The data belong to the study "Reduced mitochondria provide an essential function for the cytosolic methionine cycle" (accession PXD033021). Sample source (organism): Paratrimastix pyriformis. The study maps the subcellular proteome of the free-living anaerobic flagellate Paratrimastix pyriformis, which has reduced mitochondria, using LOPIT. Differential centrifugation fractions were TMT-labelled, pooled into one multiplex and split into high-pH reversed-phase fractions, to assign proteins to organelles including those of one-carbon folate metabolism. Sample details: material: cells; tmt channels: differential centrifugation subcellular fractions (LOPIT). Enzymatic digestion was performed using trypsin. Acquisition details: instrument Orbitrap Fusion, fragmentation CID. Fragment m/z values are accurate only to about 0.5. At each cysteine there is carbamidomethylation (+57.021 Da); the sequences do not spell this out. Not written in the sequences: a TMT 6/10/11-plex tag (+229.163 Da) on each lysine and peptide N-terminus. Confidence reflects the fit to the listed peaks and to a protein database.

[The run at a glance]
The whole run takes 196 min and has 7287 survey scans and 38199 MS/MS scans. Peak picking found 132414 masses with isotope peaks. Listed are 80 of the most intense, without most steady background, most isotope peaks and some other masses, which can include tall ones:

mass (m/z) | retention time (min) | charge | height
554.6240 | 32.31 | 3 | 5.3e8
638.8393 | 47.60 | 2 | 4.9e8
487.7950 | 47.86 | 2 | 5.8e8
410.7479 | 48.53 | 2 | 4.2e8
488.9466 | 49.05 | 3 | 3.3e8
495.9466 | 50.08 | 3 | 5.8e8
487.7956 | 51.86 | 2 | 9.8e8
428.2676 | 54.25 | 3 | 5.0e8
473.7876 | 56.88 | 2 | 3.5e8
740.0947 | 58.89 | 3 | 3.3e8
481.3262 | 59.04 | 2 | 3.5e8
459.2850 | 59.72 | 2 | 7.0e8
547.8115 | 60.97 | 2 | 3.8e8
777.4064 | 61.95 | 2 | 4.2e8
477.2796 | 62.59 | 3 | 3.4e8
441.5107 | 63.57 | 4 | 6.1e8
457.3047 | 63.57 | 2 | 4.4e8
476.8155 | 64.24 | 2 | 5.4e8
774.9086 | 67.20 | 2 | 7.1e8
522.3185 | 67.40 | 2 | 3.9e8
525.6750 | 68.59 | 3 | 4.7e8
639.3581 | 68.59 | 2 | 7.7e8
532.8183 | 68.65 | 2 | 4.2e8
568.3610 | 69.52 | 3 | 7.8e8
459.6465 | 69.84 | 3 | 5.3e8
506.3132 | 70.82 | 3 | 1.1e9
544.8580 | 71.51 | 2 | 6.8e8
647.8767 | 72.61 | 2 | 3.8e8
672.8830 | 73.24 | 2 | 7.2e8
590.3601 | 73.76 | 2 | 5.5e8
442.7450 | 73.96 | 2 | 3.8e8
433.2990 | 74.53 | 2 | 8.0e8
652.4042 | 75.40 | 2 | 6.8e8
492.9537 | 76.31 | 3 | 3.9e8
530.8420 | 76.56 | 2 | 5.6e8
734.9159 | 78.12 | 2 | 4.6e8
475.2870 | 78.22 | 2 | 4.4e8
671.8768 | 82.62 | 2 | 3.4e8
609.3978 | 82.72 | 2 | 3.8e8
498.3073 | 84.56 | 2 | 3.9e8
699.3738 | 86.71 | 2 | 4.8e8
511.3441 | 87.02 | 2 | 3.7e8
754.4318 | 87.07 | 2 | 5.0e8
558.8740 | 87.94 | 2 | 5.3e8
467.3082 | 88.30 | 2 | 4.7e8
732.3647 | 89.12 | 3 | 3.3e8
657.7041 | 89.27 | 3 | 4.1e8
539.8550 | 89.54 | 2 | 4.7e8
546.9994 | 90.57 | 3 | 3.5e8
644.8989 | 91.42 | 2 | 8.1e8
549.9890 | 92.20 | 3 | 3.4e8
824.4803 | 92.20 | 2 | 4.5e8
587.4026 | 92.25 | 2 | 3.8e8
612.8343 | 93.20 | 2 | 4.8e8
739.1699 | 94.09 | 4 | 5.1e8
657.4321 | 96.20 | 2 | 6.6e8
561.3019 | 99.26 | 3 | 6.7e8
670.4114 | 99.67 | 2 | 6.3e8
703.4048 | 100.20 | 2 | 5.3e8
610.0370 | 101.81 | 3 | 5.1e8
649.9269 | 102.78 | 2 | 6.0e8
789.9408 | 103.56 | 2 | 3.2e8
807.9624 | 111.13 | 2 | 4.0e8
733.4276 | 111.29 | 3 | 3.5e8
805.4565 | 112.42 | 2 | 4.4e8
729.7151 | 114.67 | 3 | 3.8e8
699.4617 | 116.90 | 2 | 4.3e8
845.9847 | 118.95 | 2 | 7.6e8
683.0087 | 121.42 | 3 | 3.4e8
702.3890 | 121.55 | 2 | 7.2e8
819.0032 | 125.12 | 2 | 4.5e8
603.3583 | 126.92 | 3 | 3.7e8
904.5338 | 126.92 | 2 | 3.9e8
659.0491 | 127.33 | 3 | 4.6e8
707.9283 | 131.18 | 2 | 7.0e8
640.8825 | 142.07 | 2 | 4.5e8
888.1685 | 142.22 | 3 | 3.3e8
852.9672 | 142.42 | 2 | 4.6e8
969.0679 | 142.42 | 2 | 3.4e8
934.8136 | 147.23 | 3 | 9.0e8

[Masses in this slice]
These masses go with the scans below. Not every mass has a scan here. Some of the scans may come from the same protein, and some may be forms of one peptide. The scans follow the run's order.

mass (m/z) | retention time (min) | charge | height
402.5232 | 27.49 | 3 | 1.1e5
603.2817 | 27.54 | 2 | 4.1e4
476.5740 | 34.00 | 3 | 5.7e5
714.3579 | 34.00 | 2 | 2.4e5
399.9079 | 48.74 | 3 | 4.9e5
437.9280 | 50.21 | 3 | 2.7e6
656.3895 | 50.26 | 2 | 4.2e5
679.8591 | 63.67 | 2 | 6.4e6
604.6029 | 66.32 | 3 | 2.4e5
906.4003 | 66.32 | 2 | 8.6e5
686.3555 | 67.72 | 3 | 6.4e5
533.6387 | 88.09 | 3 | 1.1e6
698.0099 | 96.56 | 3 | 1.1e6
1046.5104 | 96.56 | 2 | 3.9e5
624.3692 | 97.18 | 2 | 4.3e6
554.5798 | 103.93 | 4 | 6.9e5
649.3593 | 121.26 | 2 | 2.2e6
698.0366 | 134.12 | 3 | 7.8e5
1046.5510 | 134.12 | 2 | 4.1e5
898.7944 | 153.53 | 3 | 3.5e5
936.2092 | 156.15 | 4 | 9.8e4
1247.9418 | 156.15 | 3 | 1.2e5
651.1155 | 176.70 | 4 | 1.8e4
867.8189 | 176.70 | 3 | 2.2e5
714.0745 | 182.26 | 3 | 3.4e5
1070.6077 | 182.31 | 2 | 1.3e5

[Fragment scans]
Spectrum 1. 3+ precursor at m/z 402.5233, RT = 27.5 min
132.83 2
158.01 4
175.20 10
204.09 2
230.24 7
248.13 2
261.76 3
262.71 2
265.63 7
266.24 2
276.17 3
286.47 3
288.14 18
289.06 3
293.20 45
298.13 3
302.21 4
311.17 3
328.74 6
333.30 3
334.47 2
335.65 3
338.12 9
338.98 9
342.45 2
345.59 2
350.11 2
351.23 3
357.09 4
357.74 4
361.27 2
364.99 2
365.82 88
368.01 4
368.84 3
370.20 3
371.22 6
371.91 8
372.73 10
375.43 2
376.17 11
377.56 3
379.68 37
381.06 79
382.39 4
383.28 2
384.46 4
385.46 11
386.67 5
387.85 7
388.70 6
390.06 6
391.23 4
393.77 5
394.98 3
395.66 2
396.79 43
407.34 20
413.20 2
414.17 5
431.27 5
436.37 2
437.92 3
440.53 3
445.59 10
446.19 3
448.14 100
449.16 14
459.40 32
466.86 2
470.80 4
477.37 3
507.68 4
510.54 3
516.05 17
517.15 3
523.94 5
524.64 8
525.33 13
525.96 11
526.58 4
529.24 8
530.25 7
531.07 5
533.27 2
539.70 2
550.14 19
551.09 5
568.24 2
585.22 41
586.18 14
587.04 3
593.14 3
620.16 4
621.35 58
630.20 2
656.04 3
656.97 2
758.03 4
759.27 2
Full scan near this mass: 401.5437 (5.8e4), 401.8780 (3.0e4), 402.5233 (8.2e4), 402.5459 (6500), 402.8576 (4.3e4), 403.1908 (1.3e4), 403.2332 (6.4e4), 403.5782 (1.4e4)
ID: CCAHCLR
P(correct): 99%
Ion assignments:
448.14 y3
621.35 b3
293.20 y4^2
396.79 p-H2O^3
585.22 y4
379.68 b4^2
459.40 b5^2
550.14 b2
288.14 y2
516.05 b6^2
449.16 y3 isotope
586.18 y4 isotope
175.20 y1
390.06 b1
551.09 b2 isotope

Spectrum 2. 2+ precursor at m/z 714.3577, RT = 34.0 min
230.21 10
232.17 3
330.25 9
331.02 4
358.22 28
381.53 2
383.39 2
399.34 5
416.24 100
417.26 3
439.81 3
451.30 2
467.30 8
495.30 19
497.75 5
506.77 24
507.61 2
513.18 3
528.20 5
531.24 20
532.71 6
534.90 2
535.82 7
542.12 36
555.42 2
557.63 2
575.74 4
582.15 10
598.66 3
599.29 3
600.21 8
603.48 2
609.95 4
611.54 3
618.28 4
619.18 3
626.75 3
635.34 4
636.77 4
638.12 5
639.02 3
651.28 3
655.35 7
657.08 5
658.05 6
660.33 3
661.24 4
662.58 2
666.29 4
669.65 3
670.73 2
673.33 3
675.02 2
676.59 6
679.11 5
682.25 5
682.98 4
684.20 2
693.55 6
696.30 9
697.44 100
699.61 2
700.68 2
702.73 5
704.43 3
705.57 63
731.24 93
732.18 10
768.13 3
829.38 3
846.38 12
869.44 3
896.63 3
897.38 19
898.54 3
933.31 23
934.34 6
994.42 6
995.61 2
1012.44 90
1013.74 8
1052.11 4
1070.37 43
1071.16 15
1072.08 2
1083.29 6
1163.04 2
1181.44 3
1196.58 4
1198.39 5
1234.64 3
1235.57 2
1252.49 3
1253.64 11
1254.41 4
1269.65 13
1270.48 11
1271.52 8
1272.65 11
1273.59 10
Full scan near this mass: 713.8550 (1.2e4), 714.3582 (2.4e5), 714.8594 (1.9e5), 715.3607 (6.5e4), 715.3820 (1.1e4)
ID: QHSDAEDAIGR
P(correct): 99%
Ion assignments:
416.24 y4
697.44 b4
731.24 y7
1012.44 b7
705.57 p-H2O^2
1070.37 y10
542.12 b8^2
358.22 b1
506.77 b7^2
933.31 y9
531.24 y5
897.38 b6
495.30 b2
846.38 y8
1253.64 b10
732.18 y7 isotope
582.15 b3
330.25 a1
467.30 a2
994.42 b7-H2O
934.34 y9 isotope
1196.58 b9
417.26 y4 isotope
660.33 y6
869.44 a6
513.18 y5-H2O
829.38 y8-NH3
898.54 b6 isotope
232.17 y2
995.61 b7-H2O isotope

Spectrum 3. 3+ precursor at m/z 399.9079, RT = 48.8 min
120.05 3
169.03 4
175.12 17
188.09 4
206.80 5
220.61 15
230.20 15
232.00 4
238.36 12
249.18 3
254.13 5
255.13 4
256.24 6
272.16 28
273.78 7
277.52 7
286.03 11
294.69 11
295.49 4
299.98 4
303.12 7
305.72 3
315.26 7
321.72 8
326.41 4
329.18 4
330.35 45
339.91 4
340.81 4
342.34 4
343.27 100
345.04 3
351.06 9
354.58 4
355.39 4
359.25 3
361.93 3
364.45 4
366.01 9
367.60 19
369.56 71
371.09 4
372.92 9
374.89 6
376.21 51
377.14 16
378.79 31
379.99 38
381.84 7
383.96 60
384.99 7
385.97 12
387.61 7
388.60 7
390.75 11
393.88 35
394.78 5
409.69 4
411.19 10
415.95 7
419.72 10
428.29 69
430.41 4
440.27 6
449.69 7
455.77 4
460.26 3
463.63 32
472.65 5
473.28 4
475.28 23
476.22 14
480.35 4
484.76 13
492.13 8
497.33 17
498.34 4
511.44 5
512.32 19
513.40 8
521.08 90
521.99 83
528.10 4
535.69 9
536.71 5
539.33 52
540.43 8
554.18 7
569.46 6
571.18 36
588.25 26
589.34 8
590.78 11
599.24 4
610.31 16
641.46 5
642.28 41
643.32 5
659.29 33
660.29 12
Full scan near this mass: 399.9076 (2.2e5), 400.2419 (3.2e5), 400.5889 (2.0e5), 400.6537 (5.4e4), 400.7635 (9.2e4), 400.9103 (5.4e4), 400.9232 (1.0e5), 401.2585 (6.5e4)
ID: LPVACRPR
P(correct): 99%
Ion assignments:
343.27 b1
428.29 y3
539.33 b3
330.35 y5^2
379.99 y6^2
393.88 p-H2O^3
659.29 y5
463.63 b6^2
272.16 y2
588.25 y4
512.32 b7^2
175.12 y1
610.31 b4
220.61 y5^3 or b2^2
385.97 b5^2
660.29 y5 isotope
294.69 y4^2
411.19 y3-NH3
589.34 y4 isotope
540.43 b3 isotope
315.26 a1
440.27 b2

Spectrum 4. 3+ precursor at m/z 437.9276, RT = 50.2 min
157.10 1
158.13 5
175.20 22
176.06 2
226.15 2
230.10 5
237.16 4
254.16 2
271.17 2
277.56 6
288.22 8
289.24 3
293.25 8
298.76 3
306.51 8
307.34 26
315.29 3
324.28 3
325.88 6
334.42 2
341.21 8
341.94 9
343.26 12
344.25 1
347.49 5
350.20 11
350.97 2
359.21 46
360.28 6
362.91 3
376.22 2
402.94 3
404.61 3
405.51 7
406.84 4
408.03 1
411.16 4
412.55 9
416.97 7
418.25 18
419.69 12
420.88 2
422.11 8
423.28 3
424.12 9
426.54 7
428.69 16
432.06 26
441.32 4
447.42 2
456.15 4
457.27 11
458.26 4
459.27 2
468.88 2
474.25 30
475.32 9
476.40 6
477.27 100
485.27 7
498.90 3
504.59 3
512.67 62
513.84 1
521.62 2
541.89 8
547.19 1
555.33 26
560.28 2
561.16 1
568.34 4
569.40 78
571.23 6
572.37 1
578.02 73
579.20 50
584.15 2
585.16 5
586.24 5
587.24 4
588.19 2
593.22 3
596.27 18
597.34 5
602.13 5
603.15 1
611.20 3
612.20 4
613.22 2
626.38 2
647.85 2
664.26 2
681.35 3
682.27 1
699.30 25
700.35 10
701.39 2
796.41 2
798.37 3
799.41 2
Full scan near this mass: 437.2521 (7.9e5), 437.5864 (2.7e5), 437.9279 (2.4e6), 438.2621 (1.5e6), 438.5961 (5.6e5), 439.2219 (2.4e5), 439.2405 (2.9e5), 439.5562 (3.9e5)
ID: LNRPQDALR
P(correct): 99%
Ion assignments:
477.27 b6^2
569.40 b8^2
512.67 b7^2
359.21 y3
474.25 y4
432.06 p-H2O^3
307.34 b3^2
699.30 y6
175.20 y1
596.27 b3-NH3
428.69 y7^2
343.26 b1
350.20 y6^2
457.27 b2
700.35 y6 isotope
475.32 y4 isotope
288.22 y2
341.21 y3-H2O or y6-H2O^2
485.27 y8^2
360.28 y3 isotope
597.34 b3-NH3 isotope
458.26 b2 isotope
315.29 a1

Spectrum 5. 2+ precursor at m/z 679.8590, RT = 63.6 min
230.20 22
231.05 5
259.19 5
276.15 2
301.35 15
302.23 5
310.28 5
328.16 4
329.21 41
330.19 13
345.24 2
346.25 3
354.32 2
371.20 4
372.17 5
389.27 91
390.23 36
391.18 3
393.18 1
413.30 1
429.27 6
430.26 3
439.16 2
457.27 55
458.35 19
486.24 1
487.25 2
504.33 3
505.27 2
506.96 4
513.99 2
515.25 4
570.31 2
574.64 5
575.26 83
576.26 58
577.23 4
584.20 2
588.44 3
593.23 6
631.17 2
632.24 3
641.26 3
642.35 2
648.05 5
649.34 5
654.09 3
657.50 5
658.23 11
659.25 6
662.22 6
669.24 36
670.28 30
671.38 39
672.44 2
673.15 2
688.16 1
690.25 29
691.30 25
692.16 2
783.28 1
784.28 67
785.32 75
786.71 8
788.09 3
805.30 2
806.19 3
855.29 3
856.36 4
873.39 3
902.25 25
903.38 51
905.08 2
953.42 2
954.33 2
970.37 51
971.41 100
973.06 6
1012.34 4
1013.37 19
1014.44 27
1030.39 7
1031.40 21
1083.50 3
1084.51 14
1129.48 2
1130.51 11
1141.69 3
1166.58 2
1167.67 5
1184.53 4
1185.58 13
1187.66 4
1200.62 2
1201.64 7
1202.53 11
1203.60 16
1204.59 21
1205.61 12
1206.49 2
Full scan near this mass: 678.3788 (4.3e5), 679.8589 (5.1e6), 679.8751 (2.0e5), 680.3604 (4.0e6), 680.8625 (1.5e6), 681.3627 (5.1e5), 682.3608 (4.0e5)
ID: VQPDDADLTR
P(correct): 99%
Ion assignments:
389.27 y3
575.26 y5
784.28 b5
457.27 b2
970.37 b7
329.21 b1
669.24 b4
690.25 y6
902.25 y8
458.35 b2 isotope
1013.37 y9-NH3
1030.39 y9
429.27 a2
372.17 y3-NH3
1184.53 b9
371.20 y3-H2O
1012.34 y9-H2O
1083.50 b8
855.29 b6
504.33 y4
641.26 a4
673.15 y6-NH3
805.30 y7
276.15 y2
487.25 y4-NH3
439.16 b2-H2O

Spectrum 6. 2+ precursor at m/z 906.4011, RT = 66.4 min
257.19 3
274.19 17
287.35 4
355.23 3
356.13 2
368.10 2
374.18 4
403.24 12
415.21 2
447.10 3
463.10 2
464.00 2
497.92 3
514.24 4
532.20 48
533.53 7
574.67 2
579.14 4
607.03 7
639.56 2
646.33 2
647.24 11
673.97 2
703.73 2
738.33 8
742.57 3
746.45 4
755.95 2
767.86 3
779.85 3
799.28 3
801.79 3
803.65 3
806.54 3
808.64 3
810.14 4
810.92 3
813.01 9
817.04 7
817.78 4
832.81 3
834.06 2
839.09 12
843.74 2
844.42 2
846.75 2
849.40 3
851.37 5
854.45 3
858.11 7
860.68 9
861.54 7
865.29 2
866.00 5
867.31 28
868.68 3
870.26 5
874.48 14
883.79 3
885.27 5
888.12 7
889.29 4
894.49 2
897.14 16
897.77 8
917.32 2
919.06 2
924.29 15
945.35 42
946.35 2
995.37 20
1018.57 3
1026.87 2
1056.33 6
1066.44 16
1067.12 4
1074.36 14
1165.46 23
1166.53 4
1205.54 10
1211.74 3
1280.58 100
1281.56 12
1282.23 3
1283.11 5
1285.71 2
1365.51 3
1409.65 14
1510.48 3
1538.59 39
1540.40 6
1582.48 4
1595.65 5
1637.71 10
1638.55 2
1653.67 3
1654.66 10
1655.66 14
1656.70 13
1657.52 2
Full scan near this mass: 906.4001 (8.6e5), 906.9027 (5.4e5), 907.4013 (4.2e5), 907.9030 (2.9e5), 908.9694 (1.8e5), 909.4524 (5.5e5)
ID: GCCMEGAAVDEEVR
P(correct): 99%
Ion assignments:
1280.58 b10
532.20 y4
945.35 y9
1538.59 b12
867.31 b5
1165.46 b9
995.37 b7
274.19 y2
897.14 p-H2O^2
1066.44 b8
924.29 b6
1409.65 b11
1074.36 y10
1281.56 b10 isotope
403.24 y3
647.24 y5
1205.54 y11
1637.71 b13
738.33 b4
746.45 y6
579.14 a3
514.24 y4-H2O
1166.53 b9 isotope
1365.51 y12
849.40 b5-H2O
257.19 y2-NH3
799.28 y7-H2O
946.35 y9 isotope
1638.55 b13 isotope

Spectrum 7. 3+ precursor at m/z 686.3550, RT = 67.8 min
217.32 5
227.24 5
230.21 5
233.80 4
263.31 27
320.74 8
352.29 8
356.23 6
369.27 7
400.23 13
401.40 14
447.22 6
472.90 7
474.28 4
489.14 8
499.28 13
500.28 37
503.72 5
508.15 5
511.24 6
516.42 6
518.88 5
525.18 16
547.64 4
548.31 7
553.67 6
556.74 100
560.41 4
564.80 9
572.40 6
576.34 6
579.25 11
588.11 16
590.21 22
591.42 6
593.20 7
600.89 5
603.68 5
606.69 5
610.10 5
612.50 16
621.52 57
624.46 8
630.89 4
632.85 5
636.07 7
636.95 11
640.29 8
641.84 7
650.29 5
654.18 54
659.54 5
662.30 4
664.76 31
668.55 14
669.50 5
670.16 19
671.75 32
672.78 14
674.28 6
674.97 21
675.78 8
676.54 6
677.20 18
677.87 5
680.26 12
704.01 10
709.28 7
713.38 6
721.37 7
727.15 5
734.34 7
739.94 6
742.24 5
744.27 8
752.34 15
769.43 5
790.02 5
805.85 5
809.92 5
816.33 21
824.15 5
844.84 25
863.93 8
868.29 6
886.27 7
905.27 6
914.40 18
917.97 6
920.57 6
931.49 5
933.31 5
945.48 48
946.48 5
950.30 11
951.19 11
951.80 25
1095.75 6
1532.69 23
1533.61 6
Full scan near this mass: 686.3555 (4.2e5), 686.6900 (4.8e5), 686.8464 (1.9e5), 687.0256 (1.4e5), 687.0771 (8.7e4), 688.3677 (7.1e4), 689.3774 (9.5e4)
ID: TTGTPEEPFVEDRPPR
P(correct): 99%
Ion assignments:
556.74 y9^2
621.52 y10^2
945.48 b7
263.31 y4^2
844.84 b13^2
1532.69 b12
590.21 b4
816.33 b6
677.20 y11-NH3^2 or y11-H2O^2
525.18 y4
752.34 y6-NH3
499.28 y8-H2O^2
680.26 p-H2O^3
863.93 y15^2
640.29 y5
320.74 y5^2
489.14 b3
709.28 b11^2
369.27 y3
734.34 y12^2
1533.61 b12 isotope
868.29 y7
769.43 y6
946.48 b7 isotope

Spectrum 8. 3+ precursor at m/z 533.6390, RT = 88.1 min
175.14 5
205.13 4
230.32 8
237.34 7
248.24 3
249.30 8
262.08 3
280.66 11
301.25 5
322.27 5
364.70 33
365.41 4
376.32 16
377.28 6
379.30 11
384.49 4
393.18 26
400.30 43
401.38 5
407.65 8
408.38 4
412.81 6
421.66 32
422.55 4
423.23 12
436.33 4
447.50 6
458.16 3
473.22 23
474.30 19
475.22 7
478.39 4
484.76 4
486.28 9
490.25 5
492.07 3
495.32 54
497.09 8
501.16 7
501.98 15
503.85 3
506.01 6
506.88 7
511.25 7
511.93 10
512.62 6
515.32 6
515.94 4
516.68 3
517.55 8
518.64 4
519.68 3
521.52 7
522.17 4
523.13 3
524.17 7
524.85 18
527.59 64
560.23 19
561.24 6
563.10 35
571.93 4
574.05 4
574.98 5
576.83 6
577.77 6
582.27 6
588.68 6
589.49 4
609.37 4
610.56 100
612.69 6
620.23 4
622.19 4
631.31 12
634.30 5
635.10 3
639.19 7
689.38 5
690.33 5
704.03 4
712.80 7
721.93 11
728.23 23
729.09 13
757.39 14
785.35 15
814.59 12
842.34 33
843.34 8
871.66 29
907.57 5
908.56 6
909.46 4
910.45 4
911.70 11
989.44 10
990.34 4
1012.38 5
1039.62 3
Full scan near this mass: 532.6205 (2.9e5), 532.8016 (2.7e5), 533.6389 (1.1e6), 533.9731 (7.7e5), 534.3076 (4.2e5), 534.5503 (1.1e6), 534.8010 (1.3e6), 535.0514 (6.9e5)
ID: AVPIFGGPAHTFR
P(correct): 99%
Ion assignments:
610.56 b4
527.59 p-H2O^3
495.32 y9^2
400.30 b2
364.70 y6^2
842.34 y8
421.66 y8^2
871.66 b7
393.18 y7^2
728.23 y6
560.23 y4
785.35 y7
757.39 b5
729.09 y6 isotope
631.31 y5
423.23 y3
814.59 b6
379.30 b5^2
280.66 y4^2
989.44 y9
486.28 y9-H2O^2
407.65 b6^2
497.09 b3
249.30 b3^2
843.34 y8 isotope
561.24 y4 isotope
175.14 y1
301.25 b1
401.38 b2 isotope
322.27 y2
990.34 y9 isotope
1039.62 b9

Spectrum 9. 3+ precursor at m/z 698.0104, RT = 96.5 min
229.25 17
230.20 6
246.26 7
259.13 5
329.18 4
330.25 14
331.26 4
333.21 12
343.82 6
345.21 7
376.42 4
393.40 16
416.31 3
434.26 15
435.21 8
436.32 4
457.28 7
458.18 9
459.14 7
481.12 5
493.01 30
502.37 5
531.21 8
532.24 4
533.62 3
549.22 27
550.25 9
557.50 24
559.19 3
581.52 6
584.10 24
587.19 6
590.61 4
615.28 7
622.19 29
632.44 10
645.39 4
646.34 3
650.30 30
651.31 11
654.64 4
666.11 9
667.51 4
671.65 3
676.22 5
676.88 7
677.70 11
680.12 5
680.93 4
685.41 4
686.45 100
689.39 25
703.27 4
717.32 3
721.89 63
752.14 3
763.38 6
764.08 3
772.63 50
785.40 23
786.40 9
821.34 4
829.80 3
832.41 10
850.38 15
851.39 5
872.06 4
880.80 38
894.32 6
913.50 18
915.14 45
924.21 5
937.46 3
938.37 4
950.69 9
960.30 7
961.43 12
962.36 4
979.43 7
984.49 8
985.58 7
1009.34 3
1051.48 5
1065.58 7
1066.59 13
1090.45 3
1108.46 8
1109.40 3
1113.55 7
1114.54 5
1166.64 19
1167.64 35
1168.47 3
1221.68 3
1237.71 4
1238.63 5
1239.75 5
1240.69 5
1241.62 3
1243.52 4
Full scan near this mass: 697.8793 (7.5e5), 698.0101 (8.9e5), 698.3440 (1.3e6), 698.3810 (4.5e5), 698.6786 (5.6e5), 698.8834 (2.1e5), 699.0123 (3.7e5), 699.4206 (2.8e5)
ID: WAQAVQAEEEATDTSAR
P(correct): 99%
Ion assignments:
686.45 b10^2 or b4
721.89 b11^2
772.63 b12^2
915.14 b15-H2O^2
880.80 b14^2
650.30 y6
493.01 b7^2
622.19 b9^2
549.22 y5
557.50 b8^2
785.40 b5
913.50 b6
393.40 b5^2
850.38 y8
434.26 y4
333.21 y3
961.43 y9-H2O
651.31 y6 isotope
832.41 y8-H2O
786.40 b5 isotope
950.69 b16-H2O^2
550.25 y5 isotope
1108.46 y10
984.49 b7
531.21 y5-H2O
615.28 b3
246.26 y2
1113.55 b8
979.43 y9
1114.54 b8 isotope
851.39 y8 isotope
1109.40 y10 isotope

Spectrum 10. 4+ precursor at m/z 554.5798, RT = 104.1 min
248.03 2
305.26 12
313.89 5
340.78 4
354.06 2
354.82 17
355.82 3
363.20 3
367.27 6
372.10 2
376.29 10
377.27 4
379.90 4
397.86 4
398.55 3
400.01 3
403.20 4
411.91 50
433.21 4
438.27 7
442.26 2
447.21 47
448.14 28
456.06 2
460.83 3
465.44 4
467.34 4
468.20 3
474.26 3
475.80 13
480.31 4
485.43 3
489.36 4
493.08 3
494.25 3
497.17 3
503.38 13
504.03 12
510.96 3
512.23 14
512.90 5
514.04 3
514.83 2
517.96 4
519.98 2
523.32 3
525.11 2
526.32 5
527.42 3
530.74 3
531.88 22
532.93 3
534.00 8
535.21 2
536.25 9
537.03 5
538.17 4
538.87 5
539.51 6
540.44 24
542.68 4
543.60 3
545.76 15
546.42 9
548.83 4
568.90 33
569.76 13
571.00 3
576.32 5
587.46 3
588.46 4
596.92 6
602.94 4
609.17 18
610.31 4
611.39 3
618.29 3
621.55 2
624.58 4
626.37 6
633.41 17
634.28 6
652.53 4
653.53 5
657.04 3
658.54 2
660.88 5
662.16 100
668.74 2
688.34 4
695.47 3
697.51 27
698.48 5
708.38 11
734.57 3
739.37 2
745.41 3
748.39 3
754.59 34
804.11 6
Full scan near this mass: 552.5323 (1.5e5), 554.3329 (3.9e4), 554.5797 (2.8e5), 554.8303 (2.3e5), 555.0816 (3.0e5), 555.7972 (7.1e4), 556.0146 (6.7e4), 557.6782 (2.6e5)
ID: HLEVNAGELQGLVHIK
P(correct): 99%
Ion assignments:
662.16 y10^2
411.91 b5^2
447.21 b6^2
754.59 y12^2
568.90 y8^2
697.51 y11^2
540.44 b8^2
633.41 y9^2
354.82 b4^2
512.23 y7^2
475.80 b7^2
305.26 b3^2
708.38 b4
376.29 y1
626.37 y3
367.27 b1
489.36 y2
480.31 b2

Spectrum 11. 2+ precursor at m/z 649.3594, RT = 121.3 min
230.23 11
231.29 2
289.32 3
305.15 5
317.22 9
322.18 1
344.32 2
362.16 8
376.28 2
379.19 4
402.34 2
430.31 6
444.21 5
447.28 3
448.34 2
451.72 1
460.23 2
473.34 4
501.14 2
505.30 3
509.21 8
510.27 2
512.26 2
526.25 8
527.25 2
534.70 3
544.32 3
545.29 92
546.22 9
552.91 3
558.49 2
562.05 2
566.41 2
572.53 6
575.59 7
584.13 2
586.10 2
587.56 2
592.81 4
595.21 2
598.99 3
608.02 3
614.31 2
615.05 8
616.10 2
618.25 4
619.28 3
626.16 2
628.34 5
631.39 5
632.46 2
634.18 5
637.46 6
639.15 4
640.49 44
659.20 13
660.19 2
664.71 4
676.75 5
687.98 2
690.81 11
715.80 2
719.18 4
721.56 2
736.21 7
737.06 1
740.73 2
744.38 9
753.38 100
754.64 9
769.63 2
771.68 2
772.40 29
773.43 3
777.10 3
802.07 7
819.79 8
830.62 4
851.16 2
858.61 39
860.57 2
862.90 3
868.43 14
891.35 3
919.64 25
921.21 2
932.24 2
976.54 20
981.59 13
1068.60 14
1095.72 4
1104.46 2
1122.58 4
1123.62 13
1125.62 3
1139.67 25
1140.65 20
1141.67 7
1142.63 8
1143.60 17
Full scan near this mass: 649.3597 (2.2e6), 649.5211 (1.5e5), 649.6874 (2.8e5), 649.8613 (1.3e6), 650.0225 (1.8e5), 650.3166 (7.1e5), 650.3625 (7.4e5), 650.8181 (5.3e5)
ID: SIDNIFGFR
P(correct): 99%
Ion assignments:
753.38 y6
545.29 b3
640.49 p-H2O^2
772.40 b5
919.64 b6
976.54 b7
868.43 y7
981.59 y8
1123.62 b8
546.22 b3 isotope
317.22 b1
362.16 y3-NH3
526.25 y4
509.21 y4-NH3
430.31 b2
631.39 a4
305.15 y2-NH3
379.19 y3
773.43 b5 isotope
402.34 a2
510.27 y4-NH3 isotope
322.18 y2

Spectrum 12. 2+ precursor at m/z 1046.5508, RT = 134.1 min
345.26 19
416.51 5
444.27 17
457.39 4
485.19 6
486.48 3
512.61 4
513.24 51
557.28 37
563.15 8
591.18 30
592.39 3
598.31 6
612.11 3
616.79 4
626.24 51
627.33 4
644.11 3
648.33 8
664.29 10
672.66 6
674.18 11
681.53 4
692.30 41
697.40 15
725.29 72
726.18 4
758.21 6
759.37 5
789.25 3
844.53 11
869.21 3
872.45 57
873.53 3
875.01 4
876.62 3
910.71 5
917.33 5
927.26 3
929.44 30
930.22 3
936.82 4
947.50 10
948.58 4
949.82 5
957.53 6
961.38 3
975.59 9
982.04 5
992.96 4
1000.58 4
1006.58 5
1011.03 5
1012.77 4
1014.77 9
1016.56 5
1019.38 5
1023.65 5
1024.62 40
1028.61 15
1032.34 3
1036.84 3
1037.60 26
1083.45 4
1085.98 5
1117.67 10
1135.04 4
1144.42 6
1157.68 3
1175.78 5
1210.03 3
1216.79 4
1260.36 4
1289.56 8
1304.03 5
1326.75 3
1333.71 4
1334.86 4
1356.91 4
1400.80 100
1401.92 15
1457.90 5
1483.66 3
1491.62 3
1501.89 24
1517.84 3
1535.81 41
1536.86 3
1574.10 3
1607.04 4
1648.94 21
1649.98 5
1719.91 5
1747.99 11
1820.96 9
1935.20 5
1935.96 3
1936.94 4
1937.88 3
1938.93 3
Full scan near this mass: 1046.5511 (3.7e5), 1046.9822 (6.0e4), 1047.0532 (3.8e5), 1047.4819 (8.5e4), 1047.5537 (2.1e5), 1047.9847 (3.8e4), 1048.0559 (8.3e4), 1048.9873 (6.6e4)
ID: DVFTPSVSLNMDAITPR
P(correct): 99%
Ion assignments:
1400.80 y13
1535.81 b12
692.30 b4
557.28 y5
1037.60 p-H2O^2
1501.89 y14
1648.94 y15
345.26 b1
444.27 b2
1401.92 y13 isotope
1747.99 y16
1117.67 y10
947.50 a7
1820.96 b15
975.59 b7
957.53 b7-H2O
1175.78 b9
1719.91 b14
1649.98 y15 isotope
1216.79 y11
1517.84 b12-H2O
1536.86 b12 isotope
486.48 y4
876.62 b6
1157.68 b9-H2O

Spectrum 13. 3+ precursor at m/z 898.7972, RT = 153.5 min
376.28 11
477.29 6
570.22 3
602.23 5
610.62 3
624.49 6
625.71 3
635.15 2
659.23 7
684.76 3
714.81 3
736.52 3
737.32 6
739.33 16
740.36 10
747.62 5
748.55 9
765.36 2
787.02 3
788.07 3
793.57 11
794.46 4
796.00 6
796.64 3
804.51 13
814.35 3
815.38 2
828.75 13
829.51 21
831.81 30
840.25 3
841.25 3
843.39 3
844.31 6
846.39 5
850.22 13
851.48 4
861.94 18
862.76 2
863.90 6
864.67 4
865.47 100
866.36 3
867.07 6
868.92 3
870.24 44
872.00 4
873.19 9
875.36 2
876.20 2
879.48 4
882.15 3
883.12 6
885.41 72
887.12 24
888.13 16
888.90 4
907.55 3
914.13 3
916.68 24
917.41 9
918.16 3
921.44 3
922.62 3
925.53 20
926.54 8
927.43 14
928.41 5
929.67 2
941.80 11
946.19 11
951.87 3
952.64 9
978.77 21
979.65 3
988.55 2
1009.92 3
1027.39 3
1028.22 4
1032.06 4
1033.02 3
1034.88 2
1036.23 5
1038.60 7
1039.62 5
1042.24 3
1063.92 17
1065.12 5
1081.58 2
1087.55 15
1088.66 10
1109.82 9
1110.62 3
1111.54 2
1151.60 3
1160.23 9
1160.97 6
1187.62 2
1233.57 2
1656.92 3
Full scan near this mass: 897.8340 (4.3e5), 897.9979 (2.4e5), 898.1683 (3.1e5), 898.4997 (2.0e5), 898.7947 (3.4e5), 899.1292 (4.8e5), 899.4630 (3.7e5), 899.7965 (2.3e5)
ID: SVDAPDLCPQCLALWDFTK
P(correct): 90%
Ion assignments:
885.41 b14^2
978.77 b15^2
925.53 y5
739.33 y4
1087.55 b8
927.43 b7
804.51 y11^2
828.75 b13^2
793.57 b12^2
376.28 y1
740.36 y4 isotope
1088.66 b8 isotope
1109.82 b17^2 or y7
1160.23 b18^2
926.54 y5 isotope
1038.60 y6
624.49 y3
477.29 y2
928.41 b7 isotope
1039.62 y6 isotope
814.35 b6
1656.92 b13
907.55 y5-H2O
815.38 b6 isotope

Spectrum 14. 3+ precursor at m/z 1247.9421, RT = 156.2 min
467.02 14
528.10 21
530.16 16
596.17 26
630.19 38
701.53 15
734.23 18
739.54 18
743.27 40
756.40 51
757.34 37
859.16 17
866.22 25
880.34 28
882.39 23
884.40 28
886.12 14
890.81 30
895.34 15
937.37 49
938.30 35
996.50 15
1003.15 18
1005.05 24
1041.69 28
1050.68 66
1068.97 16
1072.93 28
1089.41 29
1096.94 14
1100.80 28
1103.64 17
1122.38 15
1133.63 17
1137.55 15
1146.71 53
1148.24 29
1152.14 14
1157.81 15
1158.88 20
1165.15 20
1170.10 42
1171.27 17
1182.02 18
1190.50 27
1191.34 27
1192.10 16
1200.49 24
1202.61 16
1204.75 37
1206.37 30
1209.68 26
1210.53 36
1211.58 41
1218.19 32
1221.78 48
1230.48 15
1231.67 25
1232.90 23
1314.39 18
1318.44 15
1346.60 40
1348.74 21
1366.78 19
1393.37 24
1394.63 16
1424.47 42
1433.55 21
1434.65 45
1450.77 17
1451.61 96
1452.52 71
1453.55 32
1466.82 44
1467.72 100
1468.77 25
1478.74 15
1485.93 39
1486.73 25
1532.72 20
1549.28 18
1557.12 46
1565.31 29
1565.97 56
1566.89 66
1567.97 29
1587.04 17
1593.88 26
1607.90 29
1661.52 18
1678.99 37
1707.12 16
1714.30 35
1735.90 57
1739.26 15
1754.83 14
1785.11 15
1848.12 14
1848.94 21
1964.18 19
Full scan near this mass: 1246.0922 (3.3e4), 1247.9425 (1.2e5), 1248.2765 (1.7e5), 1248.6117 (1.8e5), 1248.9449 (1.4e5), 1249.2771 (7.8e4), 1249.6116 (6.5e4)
ID: NLALDQCCSCPGELDTLVTDEALGHLAELAAR
P(correct): 99%
Ion assignments:
1451.61 b10
1452.52 b10 isotope
1050.68 y10
1566.89 y15 isotope
1565.97 y15
756.40 b5
937.37 y9
1557.12 b26^2
1434.65 b10-NH3
1466.82 y14
743.27 y7
1346.60 b22^2
630.19 y6
1678.99 y16
1204.75 b8
938.30 y9 isotope
890.81 y17^2
1089.41 b17^2 or y21-NH3^2
1607.90 y29^2
884.40 b6
880.34 y8
1433.55 b10-H2O
1348.74 y13-NH3
1103.64 y11-H2O
1068.97 y20^2

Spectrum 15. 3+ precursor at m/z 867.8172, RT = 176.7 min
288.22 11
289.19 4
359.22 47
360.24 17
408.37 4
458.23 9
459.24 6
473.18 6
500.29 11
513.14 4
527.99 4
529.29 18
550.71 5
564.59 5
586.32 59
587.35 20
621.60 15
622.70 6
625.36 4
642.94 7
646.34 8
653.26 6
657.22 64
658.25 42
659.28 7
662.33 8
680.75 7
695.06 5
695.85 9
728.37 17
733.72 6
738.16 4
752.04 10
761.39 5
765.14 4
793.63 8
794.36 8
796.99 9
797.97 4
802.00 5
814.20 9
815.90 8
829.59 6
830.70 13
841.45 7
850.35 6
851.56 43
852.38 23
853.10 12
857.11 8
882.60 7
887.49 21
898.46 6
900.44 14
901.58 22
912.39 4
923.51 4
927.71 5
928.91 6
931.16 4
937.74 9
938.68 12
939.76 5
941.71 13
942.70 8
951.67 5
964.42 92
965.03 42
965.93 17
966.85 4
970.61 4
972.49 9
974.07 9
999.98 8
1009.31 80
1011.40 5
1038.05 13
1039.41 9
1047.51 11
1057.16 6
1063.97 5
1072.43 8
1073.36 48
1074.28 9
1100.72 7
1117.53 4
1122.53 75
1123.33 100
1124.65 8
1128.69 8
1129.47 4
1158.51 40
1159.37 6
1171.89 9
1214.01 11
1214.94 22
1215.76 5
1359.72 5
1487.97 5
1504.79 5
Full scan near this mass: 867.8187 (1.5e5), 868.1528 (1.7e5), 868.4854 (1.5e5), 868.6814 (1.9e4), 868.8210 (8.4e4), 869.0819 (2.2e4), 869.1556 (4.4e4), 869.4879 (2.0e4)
ID: SVLQPGSLCAFLQAATAAGAVALR
P(correct): 99%
Ion assignments:
1122.53 b21^2
657.22 y7 or b4
586.32 y6
359.22 y3
851.56 b14^2
587.35 y6 isotope
529.29 y5 or b3
360.24 y3 isotope
728.37 y8
900.44 y10
1214.01 b23^2
288.22 y2
752.04 b12^2
458.23 y4
937.74 b16^2
794.36 b6-NH3
815.90 b13^2
898.46 b7
1359.72 y14

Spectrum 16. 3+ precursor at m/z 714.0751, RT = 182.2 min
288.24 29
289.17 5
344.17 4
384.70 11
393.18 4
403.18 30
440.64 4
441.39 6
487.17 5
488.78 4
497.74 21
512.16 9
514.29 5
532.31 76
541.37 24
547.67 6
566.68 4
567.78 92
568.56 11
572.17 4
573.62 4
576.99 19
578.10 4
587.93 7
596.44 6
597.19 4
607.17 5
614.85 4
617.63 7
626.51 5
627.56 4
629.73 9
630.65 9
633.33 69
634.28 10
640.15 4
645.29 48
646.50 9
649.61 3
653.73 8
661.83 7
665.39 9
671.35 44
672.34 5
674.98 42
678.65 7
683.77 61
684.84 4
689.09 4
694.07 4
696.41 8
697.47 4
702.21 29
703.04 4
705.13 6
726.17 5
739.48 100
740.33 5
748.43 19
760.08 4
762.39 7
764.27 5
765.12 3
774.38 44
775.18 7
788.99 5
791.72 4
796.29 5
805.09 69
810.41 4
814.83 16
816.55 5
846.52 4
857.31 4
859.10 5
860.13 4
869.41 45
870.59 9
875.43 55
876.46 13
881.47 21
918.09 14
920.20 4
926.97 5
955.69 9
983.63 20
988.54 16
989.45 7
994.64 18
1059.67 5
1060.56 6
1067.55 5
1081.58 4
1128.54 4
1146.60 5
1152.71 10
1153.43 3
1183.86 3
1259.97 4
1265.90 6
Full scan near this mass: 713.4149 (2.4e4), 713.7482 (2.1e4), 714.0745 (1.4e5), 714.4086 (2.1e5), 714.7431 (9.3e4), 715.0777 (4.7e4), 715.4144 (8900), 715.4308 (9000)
ID: LGGDVPLLSALTELEDLR
P(correct): 99%
Ion assignments:
739.48 b13-H2O^2
567.78 b10-H2O^2
532.31 y4
805.09 b14^2
633.33 b11^2
683.77 b12^2
875.43 y7
645.29 y5
869.41 b15^2
774.38 y6
671.35 b5
674.98 b12-H2O^2
403.18 y3
288.24 y2
541.37 b9^2
881.47 b7
497.74 b8^2
983.63 b17^2
748.43 b13^2
576.99 b10^2
994.64 b8
988.54 y8
918.09 b16-H2O^2
876.46 y7 isotope
384.70 b6^2
1152.71 b10
989.45 y8 isotope
775.18 y6 isotope
1146.60 y10
1059.67 y9
926.97 b16^2
514.29 y4-H2O
672.34 b5 isotope
1081.58 b9

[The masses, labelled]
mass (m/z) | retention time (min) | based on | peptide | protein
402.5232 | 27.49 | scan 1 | CCAHCLR | Ecotropic viral integration site 5 protein (A0ABQ8U7C1)
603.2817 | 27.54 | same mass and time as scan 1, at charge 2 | CCAHCLR | Ecotropic viral integration site 5 protein (A0ABQ8U7C1)
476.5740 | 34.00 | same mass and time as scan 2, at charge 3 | QHSDAEDAIGR | Ecotropic viral integration site 5 protein (A0ABQ8U7C1)
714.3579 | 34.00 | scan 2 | QHSDAEDAIGR | Ecotropic viral integration site 5 protein (A0ABQ8U7C1)
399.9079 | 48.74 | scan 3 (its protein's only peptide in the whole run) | LPVACRPR | SHSP domain-containing protein (A0ABQ8UQZ0) (rests on one peptide)
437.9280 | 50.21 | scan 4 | LNRPQDALR | Ecotropic viral integration site 5 protein (A0ABQ8U7C1)
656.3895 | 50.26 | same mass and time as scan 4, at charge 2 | LNRPQDALR | Ecotropic viral integration site 5 protein (A0ABQ8U7C1)
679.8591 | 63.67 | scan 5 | VQPDDADLTR | Ecotropic viral integration site 5 protein (A0ABQ8U7C1)
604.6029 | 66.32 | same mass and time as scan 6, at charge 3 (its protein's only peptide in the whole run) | GCCMEGAAVDEEVR | Cytochrome b5 domain-containing protein 1 (A0ABQ8UER9) (rests on one peptide)
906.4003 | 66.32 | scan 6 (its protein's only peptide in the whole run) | GCCMEGAAVDEEVR | Cytochrome b5 domain-containing protein 1 (A0ABQ8UER9) (rests on one peptide)
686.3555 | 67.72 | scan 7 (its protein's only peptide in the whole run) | TTGTPEEPFVEDRPPR | Uncharacterized protein (A0ABQ8UBL0) (rests on one peptide)
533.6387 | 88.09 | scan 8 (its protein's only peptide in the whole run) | AVPIFGGPAHTFR | TBC1 domain family member 24 (A0ABQ8UQJ2) (rests on one peptide)
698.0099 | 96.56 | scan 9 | WAQAVQAEEEATDTSAR | a variant or close relative of Uncharacterized protein (A0ABQ8UHX1)
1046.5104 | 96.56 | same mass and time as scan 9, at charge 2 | WAQAVQAEEEATDTSAR | a variant or close relative of Uncharacterized protein (A0ABQ8UHX1)
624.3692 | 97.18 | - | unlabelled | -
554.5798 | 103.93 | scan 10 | HLEVNAGELQGLVHIK | Uncharacterized protein (A0ABQ8UHX1)
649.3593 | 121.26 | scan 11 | SIDNIFGFR | Nucleotide-sugar transporter VRG4/SQV-7 (A0ABQ8UMC5)
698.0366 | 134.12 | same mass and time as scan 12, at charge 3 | DVFTPSVSLNMDAITPR | Nucleotide-sugar transporter VRG4/SQV-7 (A0ABQ8UMC5)
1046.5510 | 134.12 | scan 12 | DVFTPSVSLNMDAITPR | Nucleotide-sugar transporter VRG4/SQV-7 (A0ABQ8UMC5)
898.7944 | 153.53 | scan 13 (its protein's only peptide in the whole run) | SVDAPDLCPQCLALWDFTK | Nitrous oxide-stimulated promoter family protein (A0ABQ8URU4) (rests on one peptide)
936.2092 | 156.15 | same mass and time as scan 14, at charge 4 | NLALDQCCSCPGELDTLVTDEALGHLAELAAR | Uncharacterized protein (A0ABQ8UHX1)
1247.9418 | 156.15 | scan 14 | NLALDQCCSCPGELDTLVTDEALGHLAELAAR | Uncharacterized protein (A0ABQ8UHX1)
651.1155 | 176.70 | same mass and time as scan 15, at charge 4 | SVLQPGSLCAFLQAATAAGAVALR | Uncharacterized protein (A0ABQ8UHX1)
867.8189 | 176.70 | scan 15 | SVLQPGSLCAFLQAATAAGAVALR | Uncharacterized protein (A0ABQ8UHX1)
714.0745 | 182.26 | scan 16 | LGGDVPLLSALTELEDLR | Uncharacterized protein (A0ABQ8UHX1)
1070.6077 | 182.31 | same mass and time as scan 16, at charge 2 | LGGDVPLLSALTELEDLR | Uncharacterized protein (A0ABQ8UHX1)

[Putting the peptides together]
- Scans 1, 2, 4 and 5: 4 peptides of Ecotropic viral integration site 5 protein (PAPYR_11138, A0ABQ8U7C1). These scans cover residues 65-75, 512-520, 562-571 and 642-648 of its 981 residues.
- Scans 9, 10, 14, 15 and 16: 5 peptides of Uncharacterized protein (PAPYR_6596, A0ABQ8UHX1) or of its close relatives.
- Scans 11 and 12: 2 peptides of Nucleotide-sugar transporter VRG4/SQV-7 (PAPYR_3345, A0ABQ8UMC5). These scans cover residues 35-43 and 344-360 of its 376 residues.